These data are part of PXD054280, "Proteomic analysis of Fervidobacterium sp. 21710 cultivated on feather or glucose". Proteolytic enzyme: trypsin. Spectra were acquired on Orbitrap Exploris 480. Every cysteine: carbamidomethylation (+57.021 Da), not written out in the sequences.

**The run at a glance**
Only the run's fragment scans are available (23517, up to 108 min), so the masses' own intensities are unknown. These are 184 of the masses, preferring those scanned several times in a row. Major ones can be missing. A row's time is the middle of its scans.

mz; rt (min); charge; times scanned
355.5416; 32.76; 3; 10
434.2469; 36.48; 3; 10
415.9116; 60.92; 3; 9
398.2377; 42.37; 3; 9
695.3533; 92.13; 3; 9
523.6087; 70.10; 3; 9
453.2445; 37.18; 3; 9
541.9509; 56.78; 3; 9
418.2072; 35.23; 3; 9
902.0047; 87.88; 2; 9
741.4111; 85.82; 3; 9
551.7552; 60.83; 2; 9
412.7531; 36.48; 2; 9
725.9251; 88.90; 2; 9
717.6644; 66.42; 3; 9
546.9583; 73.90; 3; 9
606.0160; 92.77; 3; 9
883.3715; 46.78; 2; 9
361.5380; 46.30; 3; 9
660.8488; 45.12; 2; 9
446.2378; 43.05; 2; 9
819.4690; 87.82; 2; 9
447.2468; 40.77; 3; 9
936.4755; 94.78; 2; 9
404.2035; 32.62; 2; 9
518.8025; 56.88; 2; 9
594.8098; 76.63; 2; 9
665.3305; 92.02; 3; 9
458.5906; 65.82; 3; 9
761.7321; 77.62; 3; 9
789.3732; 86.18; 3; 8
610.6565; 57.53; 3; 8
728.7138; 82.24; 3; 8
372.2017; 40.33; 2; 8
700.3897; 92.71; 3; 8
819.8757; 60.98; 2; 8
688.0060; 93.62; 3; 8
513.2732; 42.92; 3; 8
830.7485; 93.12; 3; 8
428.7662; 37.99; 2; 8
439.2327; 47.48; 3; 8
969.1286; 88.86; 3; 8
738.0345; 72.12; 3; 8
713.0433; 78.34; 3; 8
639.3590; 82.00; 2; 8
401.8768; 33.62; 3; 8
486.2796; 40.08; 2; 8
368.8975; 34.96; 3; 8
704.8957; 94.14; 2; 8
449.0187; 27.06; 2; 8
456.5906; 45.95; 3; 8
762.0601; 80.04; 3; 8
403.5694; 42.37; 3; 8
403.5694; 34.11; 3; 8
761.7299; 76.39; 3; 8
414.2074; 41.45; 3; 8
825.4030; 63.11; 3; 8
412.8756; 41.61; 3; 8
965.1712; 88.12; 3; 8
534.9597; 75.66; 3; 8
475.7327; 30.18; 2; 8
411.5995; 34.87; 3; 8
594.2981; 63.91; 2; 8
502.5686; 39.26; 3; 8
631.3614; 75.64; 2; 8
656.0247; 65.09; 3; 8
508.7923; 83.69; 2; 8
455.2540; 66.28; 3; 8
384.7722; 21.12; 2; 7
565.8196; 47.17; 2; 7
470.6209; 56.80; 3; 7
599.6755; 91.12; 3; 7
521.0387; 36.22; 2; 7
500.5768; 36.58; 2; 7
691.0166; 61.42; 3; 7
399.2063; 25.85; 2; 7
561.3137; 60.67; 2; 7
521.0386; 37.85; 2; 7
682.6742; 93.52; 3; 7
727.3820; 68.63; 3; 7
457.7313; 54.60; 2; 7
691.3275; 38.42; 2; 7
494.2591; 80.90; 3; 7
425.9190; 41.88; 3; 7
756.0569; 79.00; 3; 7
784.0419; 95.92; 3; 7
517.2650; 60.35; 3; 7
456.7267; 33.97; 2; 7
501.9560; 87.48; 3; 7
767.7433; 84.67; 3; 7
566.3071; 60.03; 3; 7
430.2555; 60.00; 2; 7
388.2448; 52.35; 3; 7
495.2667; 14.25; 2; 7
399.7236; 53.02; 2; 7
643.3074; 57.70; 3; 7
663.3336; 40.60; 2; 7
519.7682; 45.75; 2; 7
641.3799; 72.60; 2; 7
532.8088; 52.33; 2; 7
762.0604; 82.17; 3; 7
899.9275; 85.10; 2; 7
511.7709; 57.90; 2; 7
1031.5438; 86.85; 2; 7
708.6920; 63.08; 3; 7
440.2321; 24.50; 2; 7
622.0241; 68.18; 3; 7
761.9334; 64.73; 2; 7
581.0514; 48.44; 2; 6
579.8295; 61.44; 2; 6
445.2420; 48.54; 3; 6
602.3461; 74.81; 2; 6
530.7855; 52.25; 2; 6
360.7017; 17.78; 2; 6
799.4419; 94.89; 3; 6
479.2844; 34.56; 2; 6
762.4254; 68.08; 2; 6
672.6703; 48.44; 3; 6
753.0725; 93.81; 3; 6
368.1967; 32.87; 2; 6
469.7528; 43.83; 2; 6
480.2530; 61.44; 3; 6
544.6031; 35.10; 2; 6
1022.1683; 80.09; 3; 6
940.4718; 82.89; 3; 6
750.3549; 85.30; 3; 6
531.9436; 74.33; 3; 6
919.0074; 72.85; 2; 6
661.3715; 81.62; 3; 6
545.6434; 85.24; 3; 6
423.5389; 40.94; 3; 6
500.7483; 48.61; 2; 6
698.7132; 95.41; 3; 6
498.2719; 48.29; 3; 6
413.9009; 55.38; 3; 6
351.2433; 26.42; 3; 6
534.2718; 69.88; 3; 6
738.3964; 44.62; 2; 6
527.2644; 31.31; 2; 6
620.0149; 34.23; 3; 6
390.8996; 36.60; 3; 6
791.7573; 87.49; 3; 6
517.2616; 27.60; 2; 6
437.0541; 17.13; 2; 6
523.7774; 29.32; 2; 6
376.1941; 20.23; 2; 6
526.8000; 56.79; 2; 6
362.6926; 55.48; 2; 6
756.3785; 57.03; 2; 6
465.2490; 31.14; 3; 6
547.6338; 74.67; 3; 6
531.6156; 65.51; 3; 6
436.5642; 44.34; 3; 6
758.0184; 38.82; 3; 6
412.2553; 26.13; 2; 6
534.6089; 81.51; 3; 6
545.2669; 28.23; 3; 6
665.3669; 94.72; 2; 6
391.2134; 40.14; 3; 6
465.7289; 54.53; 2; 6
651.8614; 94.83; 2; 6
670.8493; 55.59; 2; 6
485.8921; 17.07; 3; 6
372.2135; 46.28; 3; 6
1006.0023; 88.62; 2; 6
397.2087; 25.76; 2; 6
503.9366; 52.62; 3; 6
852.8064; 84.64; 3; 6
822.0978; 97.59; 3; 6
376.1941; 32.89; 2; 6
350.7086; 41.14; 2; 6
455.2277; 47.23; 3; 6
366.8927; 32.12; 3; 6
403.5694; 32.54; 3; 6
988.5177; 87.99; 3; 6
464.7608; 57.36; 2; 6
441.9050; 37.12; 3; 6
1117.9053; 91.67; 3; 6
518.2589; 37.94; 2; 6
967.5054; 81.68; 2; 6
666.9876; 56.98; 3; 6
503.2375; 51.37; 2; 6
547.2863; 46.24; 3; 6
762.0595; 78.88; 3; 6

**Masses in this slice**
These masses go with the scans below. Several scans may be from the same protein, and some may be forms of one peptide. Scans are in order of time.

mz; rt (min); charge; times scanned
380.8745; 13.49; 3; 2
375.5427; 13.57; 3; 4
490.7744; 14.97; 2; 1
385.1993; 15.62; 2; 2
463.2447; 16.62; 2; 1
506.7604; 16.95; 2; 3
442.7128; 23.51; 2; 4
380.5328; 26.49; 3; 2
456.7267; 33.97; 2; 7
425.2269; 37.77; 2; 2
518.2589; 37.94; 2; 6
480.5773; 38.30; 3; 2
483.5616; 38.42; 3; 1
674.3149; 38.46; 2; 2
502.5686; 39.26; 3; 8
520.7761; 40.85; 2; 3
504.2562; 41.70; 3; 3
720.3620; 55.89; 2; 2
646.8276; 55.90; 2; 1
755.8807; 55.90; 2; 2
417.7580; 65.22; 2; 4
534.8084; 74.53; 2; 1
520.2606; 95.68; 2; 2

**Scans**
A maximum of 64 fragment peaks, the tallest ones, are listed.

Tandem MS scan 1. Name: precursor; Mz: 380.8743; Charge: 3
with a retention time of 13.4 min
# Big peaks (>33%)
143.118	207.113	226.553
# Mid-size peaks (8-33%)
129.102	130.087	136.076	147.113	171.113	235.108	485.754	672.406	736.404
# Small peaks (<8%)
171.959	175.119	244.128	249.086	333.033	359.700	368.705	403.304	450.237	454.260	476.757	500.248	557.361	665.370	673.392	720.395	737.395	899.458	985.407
Peak identities: 147.113 is y1, 403.304 is y3, 665.370 is y5, 736.404 is y6, 368.705 is y6^2+, 899.458 is y7, 450.237 is y7^2+, 485.754 is y8^2+, 171.113 is b2, 129.102 is y1-H2O, 130.087 is y1-NH3, 672.406 is y6-CH4SO, 359.700 is y6-H2O^2+, 476.757 is y8-H2O^2+, 143.118 is a2, 207.113 is int AY-CO, 235.108 is int AY, 244.128 is int DK, 136.076 is Imm-Y
Peptide: AVAYAM(ox)DKKK (prob. 99%)

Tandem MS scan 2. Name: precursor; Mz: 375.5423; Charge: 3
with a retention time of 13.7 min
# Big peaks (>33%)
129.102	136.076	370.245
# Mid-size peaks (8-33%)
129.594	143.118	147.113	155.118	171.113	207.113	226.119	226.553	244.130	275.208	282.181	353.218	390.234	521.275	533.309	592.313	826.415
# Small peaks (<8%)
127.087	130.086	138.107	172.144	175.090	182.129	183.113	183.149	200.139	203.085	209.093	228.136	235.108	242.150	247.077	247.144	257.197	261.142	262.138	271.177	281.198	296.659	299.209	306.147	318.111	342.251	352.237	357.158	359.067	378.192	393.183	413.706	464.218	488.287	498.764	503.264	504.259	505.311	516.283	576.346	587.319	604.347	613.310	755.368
Peak identities: 147.113 is y1, 275.208 is y2, 138.107 is y2^2+, 390.234 is y3, 521.275 is y4, 261.142 is y4^2+, 592.313 is y5, 296.659 is y5^2+, 755.368 is y6, 378.192 is y6^2+, 826.415 is y7, 413.706 is y7^2+, 498.764 is y9^2+, 200.139 is b2, 299.209 is b3, 370.245 is b4, 533.309 is b5, 604.347 is b6, 129.102 is y1-H2O, 130.086 is y1-NH3, 257.197 is y2-H2O, 129.594 is y2-NH3^2+, 503.264 is y4-H2O, 182.129 is b2-H2O, 183.113 is b2-NH3, 281.198 is b3-H2O, 282.181 is b3-NH3, 352.237 is b4-H2O, 353.218 is b4-NH3, 516.283 is b5-NH3, 587.319 is b6-NH3, 172.144 is a2, 342.251 is a4, 505.311 is a5, 143.118 is int AV-CO, 171.113 is int AV, 175.090 is int AM-CO, 203.085 is int AM, 207.113 is int AY-CO, 235.108 is int AY, 242.150 is int AVA, 244.130 is int DK, 247.077 is int MD, 306.147 is int AYA, 318.111 is int AMD, 136.076 is Imm-Y
Peptide: KAVAYAMDKK (prob. 99%)

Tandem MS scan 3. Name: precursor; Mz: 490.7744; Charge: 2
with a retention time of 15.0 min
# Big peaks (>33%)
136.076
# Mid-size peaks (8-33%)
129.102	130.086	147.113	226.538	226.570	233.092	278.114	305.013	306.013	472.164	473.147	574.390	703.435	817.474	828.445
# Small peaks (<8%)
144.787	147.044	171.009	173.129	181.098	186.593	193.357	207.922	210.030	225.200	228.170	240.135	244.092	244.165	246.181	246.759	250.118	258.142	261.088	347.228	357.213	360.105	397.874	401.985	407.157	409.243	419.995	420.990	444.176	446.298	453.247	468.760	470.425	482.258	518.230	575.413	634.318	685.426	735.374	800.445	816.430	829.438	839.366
Peak identities: 147.113 is y1, 246.181 is y2, 347.228 is y3, 446.298 is y4, 574.390 is y5, 703.435 is y6, 817.474 is y7, 409.243 is y7^2+, 278.114 is b2, 407.157 is b3, 634.318 is b5, 735.374 is b6, 129.102 is y1-H2O, 130.086 is y1-NH3, 228.170 is y2-H2O, 685.426 is y6-H2O, 800.445 is y7-NH3, 261.088 is b2-NH3, 518.230 is b4-NH3, 816.430 is b7-H2O, 250.118 is a2, 482.258 is prec-NH3^2+, 244.092 is int NE, 357.213 is int EKV, 136.076 is Imm-Y
Peptide: YNEKVTVK (prob. 99%)

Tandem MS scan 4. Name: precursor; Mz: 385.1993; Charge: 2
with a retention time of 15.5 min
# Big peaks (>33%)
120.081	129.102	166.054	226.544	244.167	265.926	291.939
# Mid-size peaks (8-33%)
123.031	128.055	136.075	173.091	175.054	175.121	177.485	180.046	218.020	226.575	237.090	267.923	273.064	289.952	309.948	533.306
Peak identities: 166.054 is y1, 237.090 is y2, 533.306 is b5, 173.091 is y2-CH4SO, 136.075 is Imm-Y
Peptide: KAVAYAM(ox) (prob. 45%)

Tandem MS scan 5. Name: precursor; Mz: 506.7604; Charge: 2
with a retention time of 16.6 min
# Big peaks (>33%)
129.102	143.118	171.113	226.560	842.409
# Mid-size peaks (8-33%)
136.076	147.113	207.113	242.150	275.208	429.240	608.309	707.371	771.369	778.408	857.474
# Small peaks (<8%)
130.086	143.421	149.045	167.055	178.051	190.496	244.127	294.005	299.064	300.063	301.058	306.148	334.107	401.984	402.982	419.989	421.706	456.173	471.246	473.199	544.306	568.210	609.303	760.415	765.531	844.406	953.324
Against scan 1, the neutral mass is about 128.09 Da lighter. Shared peaks include that scan's b2 and y1. Moved by the same mass, divided by the ion's charge: scan 1's y3 to 275.208 (y2 here), y6 to 608.309 (y5 here), y7 to 771.369 (y6 here), y8^2+ to 421.706 (y7^2+ here).
Peak identities: 147.113 is y1, 275.208 is y2, 608.309 is y5, 771.369 is y6, 842.409 is y7, 421.706 is y7^2+, 471.246 is y8^2+, 171.113 is b2, 242.150 is b3, 129.102 is y1-H2O, 130.086 is y1-NH3, 544.306 is y5-CH4SO, 707.371 is y6-CH4SO, 778.408 is y7-CH4SO, 143.118 is a2, 244.127 is int DK, 334.107 is int AM(ox)D, 136.076 is Imm-Y
Peptide: AVAYAM(ox)DKK (prob. 99%)

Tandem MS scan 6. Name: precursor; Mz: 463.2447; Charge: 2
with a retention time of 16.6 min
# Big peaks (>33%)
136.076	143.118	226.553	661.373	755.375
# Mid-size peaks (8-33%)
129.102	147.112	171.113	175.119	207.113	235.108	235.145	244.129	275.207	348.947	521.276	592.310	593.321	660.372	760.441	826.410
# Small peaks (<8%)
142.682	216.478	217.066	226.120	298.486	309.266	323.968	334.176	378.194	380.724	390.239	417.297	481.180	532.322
Relative to scan 2, the neutral mass is about 199.13 Da lighter. Shared peaks include that scan's y1, y2, y3, y4, y5, y6, y6^2+ and y7. Moved by the same mass: that scan's b4 to 171.113 (b2 here), b5 to 334.176 (b3 here).
Peak identities: 147.112 is y1, 275.207 is y2, 390.239 is y3, 521.276 is y4, 592.310 is y5, 755.375 is y6, 378.194 is y6^2+, 826.410 is y7, 171.113 is b2, 334.176 is b3, 129.102 is y1-H2O, 143.118 is a2, 207.113 is int AY-CO, 235.108 is int AY, 244.129 is int DK, 136.076 is Imm-Y
Peptide: VAYAMDKK (prob. 99%)

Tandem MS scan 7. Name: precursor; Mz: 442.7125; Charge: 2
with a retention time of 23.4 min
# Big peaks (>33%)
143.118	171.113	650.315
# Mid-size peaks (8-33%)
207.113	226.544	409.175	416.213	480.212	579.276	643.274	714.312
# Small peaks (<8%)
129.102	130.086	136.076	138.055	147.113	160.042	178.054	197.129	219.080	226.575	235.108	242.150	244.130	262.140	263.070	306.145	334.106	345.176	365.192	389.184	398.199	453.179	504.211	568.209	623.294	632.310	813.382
Compared with scan 5, this peptide measures about 128.10 Da lighter. Shared peaks include scan 5's b2, b3 and y1. Moved by the same mass: that scan's y5 to 480.212 (y4 here), y6 to 643.274 (y5 here), y7 to 714.312 (y6 here).
Peak identities: 147.113 is y1, 262.140 is y2, 409.175 is y3, 480.212 is y4, 643.274 is y5, 714.312 is y6, 813.382 is y7, 171.113 is b2, 242.150 is b3, 129.102 is y1-H2O, 130.086 is y1-NH3, 244.130 is y2-H2O, 345.176 is y3-CH4SO, 416.213 is y4-CH4SO, 579.276 is y5-CH4SO, 650.315 is y6-CH4SO, 143.118 is a2, 207.113 is int AY-CO, 219.080 is int AM(ox), 235.108 is int AY, 263.070 is int M(ox)D, 306.145 is int AYA, 334.106 is int AM(ox)D, 453.179 is int AYAM(ox), 136.076 is Imm-Y
Peptide: AVAYAM(ox)DK (prob. 99%)

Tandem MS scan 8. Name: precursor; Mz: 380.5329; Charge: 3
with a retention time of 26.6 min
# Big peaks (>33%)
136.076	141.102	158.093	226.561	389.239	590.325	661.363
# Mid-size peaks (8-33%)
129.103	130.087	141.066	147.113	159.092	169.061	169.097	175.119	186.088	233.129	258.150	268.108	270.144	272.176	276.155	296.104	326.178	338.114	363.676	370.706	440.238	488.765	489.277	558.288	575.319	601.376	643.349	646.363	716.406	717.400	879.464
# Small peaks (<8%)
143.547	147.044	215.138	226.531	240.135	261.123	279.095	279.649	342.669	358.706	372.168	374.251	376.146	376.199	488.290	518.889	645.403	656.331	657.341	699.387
Peak identities: 175.119 is y1, 374.251 is y3, 488.290 is y4, 601.376 is y5, 716.406 is y6, 358.706 is y6^2+, 879.464 is y7, 440.238 is y7^2+, 488.765 is y8^2+, 326.178 is y8^3+, 261.123 is b2, 158.093 is y1-NH3, 699.387 is y6-NH3, 233.129 is a2, 136.076 is Imm-Y
Peptide: YPYDLNKAR (prob. 99%)

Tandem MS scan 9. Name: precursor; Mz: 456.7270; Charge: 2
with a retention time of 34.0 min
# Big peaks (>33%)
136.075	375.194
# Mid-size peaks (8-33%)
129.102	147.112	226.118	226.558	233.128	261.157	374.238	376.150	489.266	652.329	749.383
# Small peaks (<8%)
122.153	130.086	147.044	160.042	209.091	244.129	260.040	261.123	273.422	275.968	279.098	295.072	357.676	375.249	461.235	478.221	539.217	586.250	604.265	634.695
Compared with scan 8, the neutral mass is about 227.14 Da lighter. The peaks in common include scan 8's b2. Moved by the same mass: scan 8's y3 to 147.112 (y1 here), y4 to 261.157 (y2 here), y5 to 374.238 (y3 here), y6 to 489.266 (y4 here), y7 to 652.329 (y5 here).
Peak identities: 147.112 is y1, 261.157 is y2, 374.238 is y3, 489.266 is y4, 652.329 is y5, 749.383 is y6, 375.194 is y6^2+, 261.123 is b2, 539.217 is b4, 129.102 is y1-H2O, 130.086 is y1-NH3, 244.129 is y2-NH3, 233.128 is a2, 279.098 is int YD, 376.150 is int PYD, 136.075 is Imm-Y
Peptide: YPYDLNK (prob. 99%)

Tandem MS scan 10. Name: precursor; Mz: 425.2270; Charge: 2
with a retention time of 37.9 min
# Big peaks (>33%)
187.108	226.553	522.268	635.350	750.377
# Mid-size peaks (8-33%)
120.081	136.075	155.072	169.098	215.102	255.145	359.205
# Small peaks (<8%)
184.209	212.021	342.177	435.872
Peak identities: 359.205 is y3, 522.268 is y4, 635.350 is y5, 750.377 is y6, 215.102 is b2, 255.145 is y2-NH3, 342.177 is y3-NH3, 187.108 is a2, 136.075 is Imm-Y
Peptide: VDIYSPR (prob. 99%)

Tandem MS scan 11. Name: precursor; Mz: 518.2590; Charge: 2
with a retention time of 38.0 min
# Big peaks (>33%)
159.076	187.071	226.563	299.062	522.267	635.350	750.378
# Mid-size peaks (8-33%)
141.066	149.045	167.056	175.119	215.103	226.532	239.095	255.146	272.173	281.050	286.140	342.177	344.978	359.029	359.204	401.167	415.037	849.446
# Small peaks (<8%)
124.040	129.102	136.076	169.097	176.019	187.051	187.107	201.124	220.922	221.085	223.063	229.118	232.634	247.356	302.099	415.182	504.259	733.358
Relative to scan 10, this peptide measures about 186.06 Da heavier. The peaks in common include that scan's y3, y4, y5 and y6. Shifted by that mass: that scan's b2 to 401.167 (b4 here).
Peak identities: 175.119 is y1, 272.173 is y2, 359.204 is y3, 522.267 is y4, 635.350 is y5, 750.378 is y6, 849.446 is y7, 187.071 is b2, 286.140 is b3, 401.167 is b4, 255.146 is y2-NH3, 342.177 is y3-NH3, 504.259 is y4-H2O, 733.358 is y6-NH3, 159.076 is a2, 187.107 is int VD-CO, 201.124 is int EV-CO, 215.103 is int VD, 229.118 is int EV, 136.076 is Imm-Y
Peptide: GEVDIYSPR (prob. 99%)

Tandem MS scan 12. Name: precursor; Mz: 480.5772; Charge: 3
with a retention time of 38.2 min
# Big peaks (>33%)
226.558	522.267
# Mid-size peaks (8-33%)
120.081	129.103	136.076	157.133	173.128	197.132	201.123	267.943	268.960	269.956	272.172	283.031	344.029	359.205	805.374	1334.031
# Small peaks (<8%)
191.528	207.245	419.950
Against scan 11, the neutral mass is about 404.21 Da heavier. The peaks in common include that scan's y2, y3 and y4. Moved by the same mass: scan 11's b4 to 805.374 (b7 here).
Peak identities: 272.172 is y2, 359.205 is y3, 522.267 is y4, 805.374 is b7, 120.081 is Imm-F, 136.076 is Imm-Y
Peptide: FEKGEVDIYSPR (prob. 90%)

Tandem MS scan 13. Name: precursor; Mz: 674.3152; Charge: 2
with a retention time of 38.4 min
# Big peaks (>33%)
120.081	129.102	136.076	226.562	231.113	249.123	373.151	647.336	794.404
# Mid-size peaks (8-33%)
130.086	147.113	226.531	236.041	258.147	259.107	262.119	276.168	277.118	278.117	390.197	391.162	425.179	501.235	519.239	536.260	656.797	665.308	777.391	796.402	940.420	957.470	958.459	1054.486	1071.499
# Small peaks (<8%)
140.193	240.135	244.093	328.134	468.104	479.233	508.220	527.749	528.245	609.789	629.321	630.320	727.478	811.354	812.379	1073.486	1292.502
Peak identities: 147.113 is y1, 390.197 is y3, 519.239 is y4, 647.336 is y5, 794.404 is y6, 957.470 is y7, 479.233 is y7^2+, 1071.499 is y8, 536.260 is y8^2+, 609.789 is y9^2+, 277.118 is b2, 391.162 is b3, 129.102 is y1-H2O, 130.086 is y1-NH3, 258.147 is y2-H2O, 501.235 is y4-H2O, 629.321 is y5-H2O, 630.320 is y5-NH3, 777.391 is y6-NH3, 1054.486 is y8-NH3, 527.749 is y8-NH3^2+, 259.107 is b2-H2O, 373.151 is b3-H2O, 940.420 is b7-H2O, 249.123 is a2, 665.308 is prec-H2O^2+, 244.093 is int EN, 262.119 is int FN, 276.168 is int FK, 425.179 is int FNY, 120.081 is Imm-F, 136.076 is Imm-Y, 528.245 is y8-NH3^2+ isotope
Peptide: EFNYFKENEK (prob. 99%)

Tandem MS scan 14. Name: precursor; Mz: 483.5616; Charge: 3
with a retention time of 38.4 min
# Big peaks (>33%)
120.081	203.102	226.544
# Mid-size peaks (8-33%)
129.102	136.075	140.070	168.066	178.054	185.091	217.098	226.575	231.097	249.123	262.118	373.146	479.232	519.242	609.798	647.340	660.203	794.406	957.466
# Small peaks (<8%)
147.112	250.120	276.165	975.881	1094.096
Compared with scan 13, this peptide measures about 101.05 Da heavier. The peaks in common include scan 13's y1, y4, y5, y6, y7, y7^2+ and y9^2+.
Peak identities: 147.112 is y1, 519.242 is y4, 647.340 is y5, 794.406 is y6, 957.466 is y7, 479.232 is y7^2+, 609.798 is y9^2+, 231.097 is b2, 129.102 is y1-H2O, 203.102 is a2, 262.118 is int FN, 120.081 is Imm-F, 136.075 is Imm-Y
Peptide: TEFNYFKENEK (prob. 99%)

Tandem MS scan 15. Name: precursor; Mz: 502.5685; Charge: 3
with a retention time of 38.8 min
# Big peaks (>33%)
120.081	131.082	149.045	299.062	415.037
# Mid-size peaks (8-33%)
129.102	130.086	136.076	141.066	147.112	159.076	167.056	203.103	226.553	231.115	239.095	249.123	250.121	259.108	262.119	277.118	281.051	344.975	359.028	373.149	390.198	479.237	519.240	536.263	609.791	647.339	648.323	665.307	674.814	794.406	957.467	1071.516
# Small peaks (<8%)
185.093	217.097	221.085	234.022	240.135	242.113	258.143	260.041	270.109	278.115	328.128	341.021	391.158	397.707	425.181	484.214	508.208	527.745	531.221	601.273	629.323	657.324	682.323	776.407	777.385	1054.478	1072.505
Compared with scan 14, this peptide measures about 57.02 Da heavier. The peaks in common include scan 14's y1, y4, y5, y6, y7, y7^2+ and y9^2+.
Peak identities: 147.112 is y1, 390.198 is y3, 519.240 is y4, 647.339 is y5, 794.406 is y6, 397.707 is y6^2+, 957.467 is y7, 479.237 is y7^2+, 1071.516 is y8, 536.263 is y8^2+, 609.791 is y9^2+, 159.076 is b2, 129.102 is y1-H2O, 130.086 is y1-NH3, 258.143 is y2-H2O, 629.323 is y5-H2O, 777.385 is y6-NH3, 1054.478 is y8-NH3, 527.745 is y8-NH3^2+, 601.273 is y9-NH3^2+, 665.307 is y10-H2O^2+, 141.066 is b2-H2O, 270.109 is b3-H2O, 531.221 is b5-H2O, 131.082 is a2, 249.123 is int EF-CO, 250.121 is int NY-CO, 259.108 is int EF-H2O, 262.119 is int FN, 277.118 is int EF, 278.115 is int NY, 373.149 is int EFN-H2O, 391.158 is int EFN, 425.181 is int FNY, 120.081 is Imm-F, 136.076 is Imm-Y
Peptide: GTEFNYFKENEK (prob. 99%)

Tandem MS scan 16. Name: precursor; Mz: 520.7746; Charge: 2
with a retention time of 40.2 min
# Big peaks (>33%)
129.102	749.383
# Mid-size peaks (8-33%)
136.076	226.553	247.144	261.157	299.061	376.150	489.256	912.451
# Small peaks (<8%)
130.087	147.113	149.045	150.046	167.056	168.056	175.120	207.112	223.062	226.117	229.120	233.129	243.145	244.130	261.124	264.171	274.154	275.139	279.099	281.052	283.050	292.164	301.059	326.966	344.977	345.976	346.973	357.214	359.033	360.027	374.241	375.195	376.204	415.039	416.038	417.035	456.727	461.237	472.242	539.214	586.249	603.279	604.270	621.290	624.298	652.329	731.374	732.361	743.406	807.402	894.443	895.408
Compared with scan 9, the neutral mass is about 128.10 Da heavier. Recurring here: scan 9's y1, y2, y3, y5, y6 and y6^2+.
Peak identities: 147.113 is y1, 261.157 is y2, 374.241 is y3, 652.329 is y5, 749.383 is y6, 375.195 is y6^2+, 912.451 is y7, 456.727 is y7^2+, 292.164 is b2, 894.443 is b7, 129.102 is y1-H2O, 130.087 is y1-NH3, 243.145 is y2-H2O, 244.130 is y2-NH3, 357.214 is y3-NH3, 472.242 is y4-NH3, 731.374 is y6-H2O, 732.361 is y6-NH3, 895.408 is y7-NH3, 274.154 is b2-H2O, 275.139 is b2-NH3, 264.171 is a2, 376.150 is int PYD, 539.214 is int YPYD, 603.279 is int PYDLN, 136.076 is Imm-Y
Peptide: KYPYDLNK (prob. 99%)

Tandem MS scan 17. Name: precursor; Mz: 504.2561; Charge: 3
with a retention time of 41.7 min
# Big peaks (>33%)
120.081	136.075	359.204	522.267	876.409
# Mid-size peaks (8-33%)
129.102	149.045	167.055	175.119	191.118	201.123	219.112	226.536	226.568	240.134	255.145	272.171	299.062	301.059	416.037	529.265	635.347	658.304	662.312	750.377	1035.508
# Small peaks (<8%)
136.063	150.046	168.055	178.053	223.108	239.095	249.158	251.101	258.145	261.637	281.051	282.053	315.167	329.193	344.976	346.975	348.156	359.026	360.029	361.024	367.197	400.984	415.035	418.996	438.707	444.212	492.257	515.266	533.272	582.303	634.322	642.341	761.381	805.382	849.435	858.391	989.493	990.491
Relative to scan 12, this peptide measures about 71.04 Da heavier. The peaks in common include scan 12's y2, y3 and y4. Moved by the same mass: scan 12's b7 to 876.409 (b8 here).
Peak identities: 175.119 is y1, 272.171 is y2, 359.204 is y3, 522.267 is y4, 261.637 is y4^2+, 635.347 is y5, 750.377 is y6, 1035.508 is y9, 582.303 is y10^2+, 219.112 is b2, 348.156 is b3, 533.272 is b5, 662.312 is b6, 761.381 is b7, 876.409 is b8, 438.707 is b8^2+, 989.493 is b9, 255.145 is y2-NH3, 858.391 is b8-H2O, 191.118 is a2, 634.322 is a6, 223.108 is int YS-CO, 240.134 is int EK-H2O, 251.101 is int YS, 258.145 is int EK, 315.167 is int EKG, 444.212 is int EKGE, 120.081 is Imm-F, 136.075 is Imm-Y, 990.491 is b9 isotope
Peptide: AFEKGEVDIYSPR (prob. 99%)

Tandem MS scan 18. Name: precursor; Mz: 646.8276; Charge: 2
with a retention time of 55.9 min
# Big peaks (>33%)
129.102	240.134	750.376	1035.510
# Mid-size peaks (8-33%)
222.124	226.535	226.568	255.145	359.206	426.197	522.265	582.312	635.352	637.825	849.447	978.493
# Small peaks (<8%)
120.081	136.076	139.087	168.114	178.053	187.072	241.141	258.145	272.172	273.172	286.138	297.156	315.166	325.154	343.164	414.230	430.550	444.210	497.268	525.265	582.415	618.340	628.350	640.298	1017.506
Relative to scan 12, the neutral mass is about 147.07 Da lighter. The peaks in common include that scan's y2, y3 and y4.
Peak identities: 272.172 is y2, 359.206 is y3, 522.265 is y4, 635.352 is y5, 750.376 is y6, 849.447 is y7, 978.493 is y8, 1035.510 is y9, 582.312 is y10^2+, 258.145 is b2, 315.166 is b3, 444.210 is b4, 255.145 is y2-NH3, 1017.506 is y9-H2O, 240.134 is b2-H2O, 297.156 is b3-H2O, 426.197 is b4-H2O, 525.265 is b5-H2O, 640.298 is b6-H2O, 637.825 is prec-H2O^2+, 187.072 is int GE, 286.138 is int GEV, 136.076 is Imm-Y
Peptide: EKGEVDIYSPR (prob. 99%)

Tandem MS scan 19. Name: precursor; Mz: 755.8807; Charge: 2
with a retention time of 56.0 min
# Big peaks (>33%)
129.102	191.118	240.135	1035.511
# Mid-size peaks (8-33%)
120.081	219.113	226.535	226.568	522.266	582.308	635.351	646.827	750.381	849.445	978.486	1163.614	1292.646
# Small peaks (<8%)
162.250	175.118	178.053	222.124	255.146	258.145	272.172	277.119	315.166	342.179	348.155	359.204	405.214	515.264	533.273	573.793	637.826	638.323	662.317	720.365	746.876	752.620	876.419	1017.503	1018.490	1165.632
The same neutral mass as scan 17, in a different charge state, but 14 min later. The peaks in common include scan 17's y1, y2, y3, y4, y5, y6, y9 and y10^2+.
Peak identities: 175.118 is y1, 272.172 is y2, 359.204 is y3, 522.266 is y4, 635.351 is y5, 750.381 is y6, 849.445 is y7, 978.486 is y8, 1035.511 is y9, 1163.614 is y10, 582.308 is y10^2+, 1292.646 is y11, 646.827 is y11^2+, 720.365 is y12^2+, 219.113 is b2, 348.155 is b3, 533.273 is b5, 662.317 is b6, 876.419 is b8, 255.146 is y2-NH3, 342.179 is y3-NH3, 1017.503 is y9-H2O, 1018.490 is y9-NH3, 573.793 is y10-NH3^2+, 637.826 is y11-H2O^2+, 638.323 is y11-NH3^2+, 515.264 is b5-H2O, 191.118 is a2, 746.876 is prec-H2O^2+, 240.135 is int EK-H2O, 258.145 is int EK, 277.119 is int FE, 315.166 is int EKG, 405.214 is int FEK, 120.081 is Imm-F
Peptide: AFEKGEVDIYSPR (prob. 99%)

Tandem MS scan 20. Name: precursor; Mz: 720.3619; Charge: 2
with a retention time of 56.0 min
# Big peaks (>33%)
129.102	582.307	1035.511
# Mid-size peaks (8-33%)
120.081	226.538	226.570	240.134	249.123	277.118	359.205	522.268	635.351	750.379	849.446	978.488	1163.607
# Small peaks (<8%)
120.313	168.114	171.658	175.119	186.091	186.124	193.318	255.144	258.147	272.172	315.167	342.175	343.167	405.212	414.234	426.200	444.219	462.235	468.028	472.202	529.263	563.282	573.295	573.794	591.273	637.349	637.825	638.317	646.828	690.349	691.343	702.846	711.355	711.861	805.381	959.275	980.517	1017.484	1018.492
Same neutral mass as scan 12, at another charge, but 18 min later. Recurring here: scan 12's y2, y3 and y4.
Peak identities: 175.119 is y1, 272.172 is y2, 359.205 is y3, 522.268 is y4, 635.351 is y5, 750.379 is y6, 849.446 is y7, 978.488 is y8, 1035.511 is y9, 1163.607 is y10, 582.307 is y10^2+, 646.828 is y11^2+, 277.118 is b2, 405.212 is b3, 462.235 is b4, 591.273 is b5, 690.349 is b6, 255.144 is y2-NH3, 342.175 is y3-NH3, 1018.492 is y9-NH3, 573.794 is y10-NH3^2+, 637.825 is y11-H2O^2+, 638.317 is y11-NH3^2+, 249.123 is a2, 563.282 is a5, 711.355 is prec-H2O^2+, 186.124 is int KG, 240.134 is int EK-H2O, 258.147 is int EK, 315.167 is int EKG, 414.234 is int KGEV, 120.081 is Imm-F, 711.861 is prec-H2O^2+ isotope
Peptide: FEKGEVDIYSPR (prob. 99%)

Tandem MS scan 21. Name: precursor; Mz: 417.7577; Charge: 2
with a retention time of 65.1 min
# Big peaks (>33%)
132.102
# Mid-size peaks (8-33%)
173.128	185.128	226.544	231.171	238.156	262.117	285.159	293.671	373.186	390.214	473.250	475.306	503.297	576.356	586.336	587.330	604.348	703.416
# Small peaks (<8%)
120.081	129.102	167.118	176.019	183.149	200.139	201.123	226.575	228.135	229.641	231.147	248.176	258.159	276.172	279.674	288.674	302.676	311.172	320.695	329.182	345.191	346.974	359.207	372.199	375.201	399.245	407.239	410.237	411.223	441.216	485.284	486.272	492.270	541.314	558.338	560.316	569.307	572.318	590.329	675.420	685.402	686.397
Peak identities: 132.102 is y1, 231.171 is y2, 276.172 is b2, 390.214 is b3, 503.297 is b4, 604.348 is b5, 302.676 is b5^2+, 703.416 is b6, 258.159 is b2-H2O, 372.199 is b3-H2O, 373.186 is b3-NH3, 485.284 is b4-H2O, 486.272 is b4-NH3, 586.336 is b5-H2O, 587.330 is b5-NH3, 293.671 is b5-H2O^2+, 685.402 is b6-H2O, 686.397 is b6-NH3, 248.176 is a2, 475.306 is a4, 675.420 is a6, 173.128 is int TV-CO, 200.139 is int NI-CO, 201.123 is int TV, 228.135 is int NI, 262.117 is int FN, 311.172 is int NIT-H2O, 329.182 is int NIT, 375.201 is int FNI, 120.081 is Imm-F
Peptide: KFNITVL (prob. 95%)

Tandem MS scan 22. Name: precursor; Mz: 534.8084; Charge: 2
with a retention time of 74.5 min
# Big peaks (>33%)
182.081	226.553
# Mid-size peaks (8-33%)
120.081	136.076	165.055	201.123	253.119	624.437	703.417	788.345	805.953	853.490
Peak identities: 182.081 is y1, 253.119 is y2, 703.417 is b6, 120.081 is Imm-F, 136.076 is Imm-Y
Peptide: KFNITVLAY (prob. 90%)

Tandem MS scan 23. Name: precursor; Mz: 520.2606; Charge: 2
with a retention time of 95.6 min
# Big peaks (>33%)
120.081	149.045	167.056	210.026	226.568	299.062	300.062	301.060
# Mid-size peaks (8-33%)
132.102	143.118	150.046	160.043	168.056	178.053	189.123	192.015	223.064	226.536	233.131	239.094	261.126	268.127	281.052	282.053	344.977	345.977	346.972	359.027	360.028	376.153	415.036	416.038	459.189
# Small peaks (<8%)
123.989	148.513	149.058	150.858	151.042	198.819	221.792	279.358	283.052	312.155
Peak identities: 132.102 is y1, 189.123 is y2, 261.126 is b2, 376.153 is b3, 312.155 is b3-CH4SO, 459.189 is b4-H2O, 233.131 is a2, 120.081 is Imm-F
Peptide: M(ox)IDTLFNGL (prob. 50%)

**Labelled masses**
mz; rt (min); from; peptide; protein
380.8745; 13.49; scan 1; AVAYAM(ox)DKKK; ABC transporter substrate-binding protein (A0A7V4KD55)
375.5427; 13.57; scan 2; KAVAYAMDKK; ABC transporter substrate-binding protein (A0A7V4KD55)
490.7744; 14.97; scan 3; YNEKVTVK; ABC transporter substrate-binding protein (A0A7V4KD55)
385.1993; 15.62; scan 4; KAVAYAM(ox) (only a guess); ABC transporter substrate-binding protein (A0A7V4KD55), if the peptide is right
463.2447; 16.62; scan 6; VAYAMDKK; ABC transporter substrate-binding protein (A0A7V4KD55)
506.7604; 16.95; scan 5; AVAYAM(ox)DKK; ABC transporter substrate-binding protein (A0A7V4KD55)
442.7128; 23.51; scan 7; AVAYAM(ox)DK; ABC transporter substrate-binding protein (A0A7V4KD55)
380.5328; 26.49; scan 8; YPYDLNKAR; ABC transporter substrate-binding protein (A0A7V4KD55)
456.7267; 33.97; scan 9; YPYDLNK; ABC transporter substrate-binding protein (A0A7V4KD55)
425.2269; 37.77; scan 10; VDIYSPR; ABC transporter substrate-binding protein (A0A7V4KD55)
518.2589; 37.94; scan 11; GEVDIYSPR; ABC transporter substrate-binding protein (A0A7V4KD55)
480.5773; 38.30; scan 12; FEKGEVDIYSPR; ABC transporter substrate-binding protein (A0A7V4KD55)
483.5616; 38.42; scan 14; TEFNYFKENEK; ABC transporter substrate-binding protein (A0A7V4KD55)
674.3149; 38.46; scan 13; EFNYFKENEK; ABC transporter substrate-binding protein (A0A7V4KD55)
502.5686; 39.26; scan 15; GTEFNYFKENEK; ABC transporter substrate-binding protein (A0A7V4KD55)
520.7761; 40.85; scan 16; KYPYDLNK; ABC transporter substrate-binding protein (A0A7V4KD55)
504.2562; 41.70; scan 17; AFEKGEVDIYSPR; ABC transporter substrate-binding protein (A0A7V4KD55)
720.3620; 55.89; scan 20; FEKGEVDIYSPR; ABC transporter substrate-binding protein (A0A7V4KD55)
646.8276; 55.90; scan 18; EKGEVDIYSPR; ABC transporter substrate-binding protein (A0A7V4KD55)
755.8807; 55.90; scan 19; AFEKGEVDIYSPR; ABC transporter substrate-binding protein (A0A7V4KD55)
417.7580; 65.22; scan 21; KFNITVL; ABC transporter substrate-binding protein (A0A7V4KD55)
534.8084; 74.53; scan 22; KFNITVLAY; ABC transporter substrate-binding protein (A0A7V4KD55)
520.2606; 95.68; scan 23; M(ox)IDTLFNGL (uncertain); ABC transporter substrate-binding protein (A0A7V4KD55), if the peptide is right

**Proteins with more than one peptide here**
- Scans 1, 2, 3, 5, 6, 7, 8, 9, 10, 11, 12, 13, 14, 15, 16, 17, 18, 19, 20, 21 and 22: 19 peptides of ABC transporter substrate-binding protein (ENL60_01750, A0A7V4KD55, Fervidobacterium pennivorans). These scans cover residues 264-297, 328-338 and 362-378 of its 577 residues. Scans 4 and 23 may belong here too.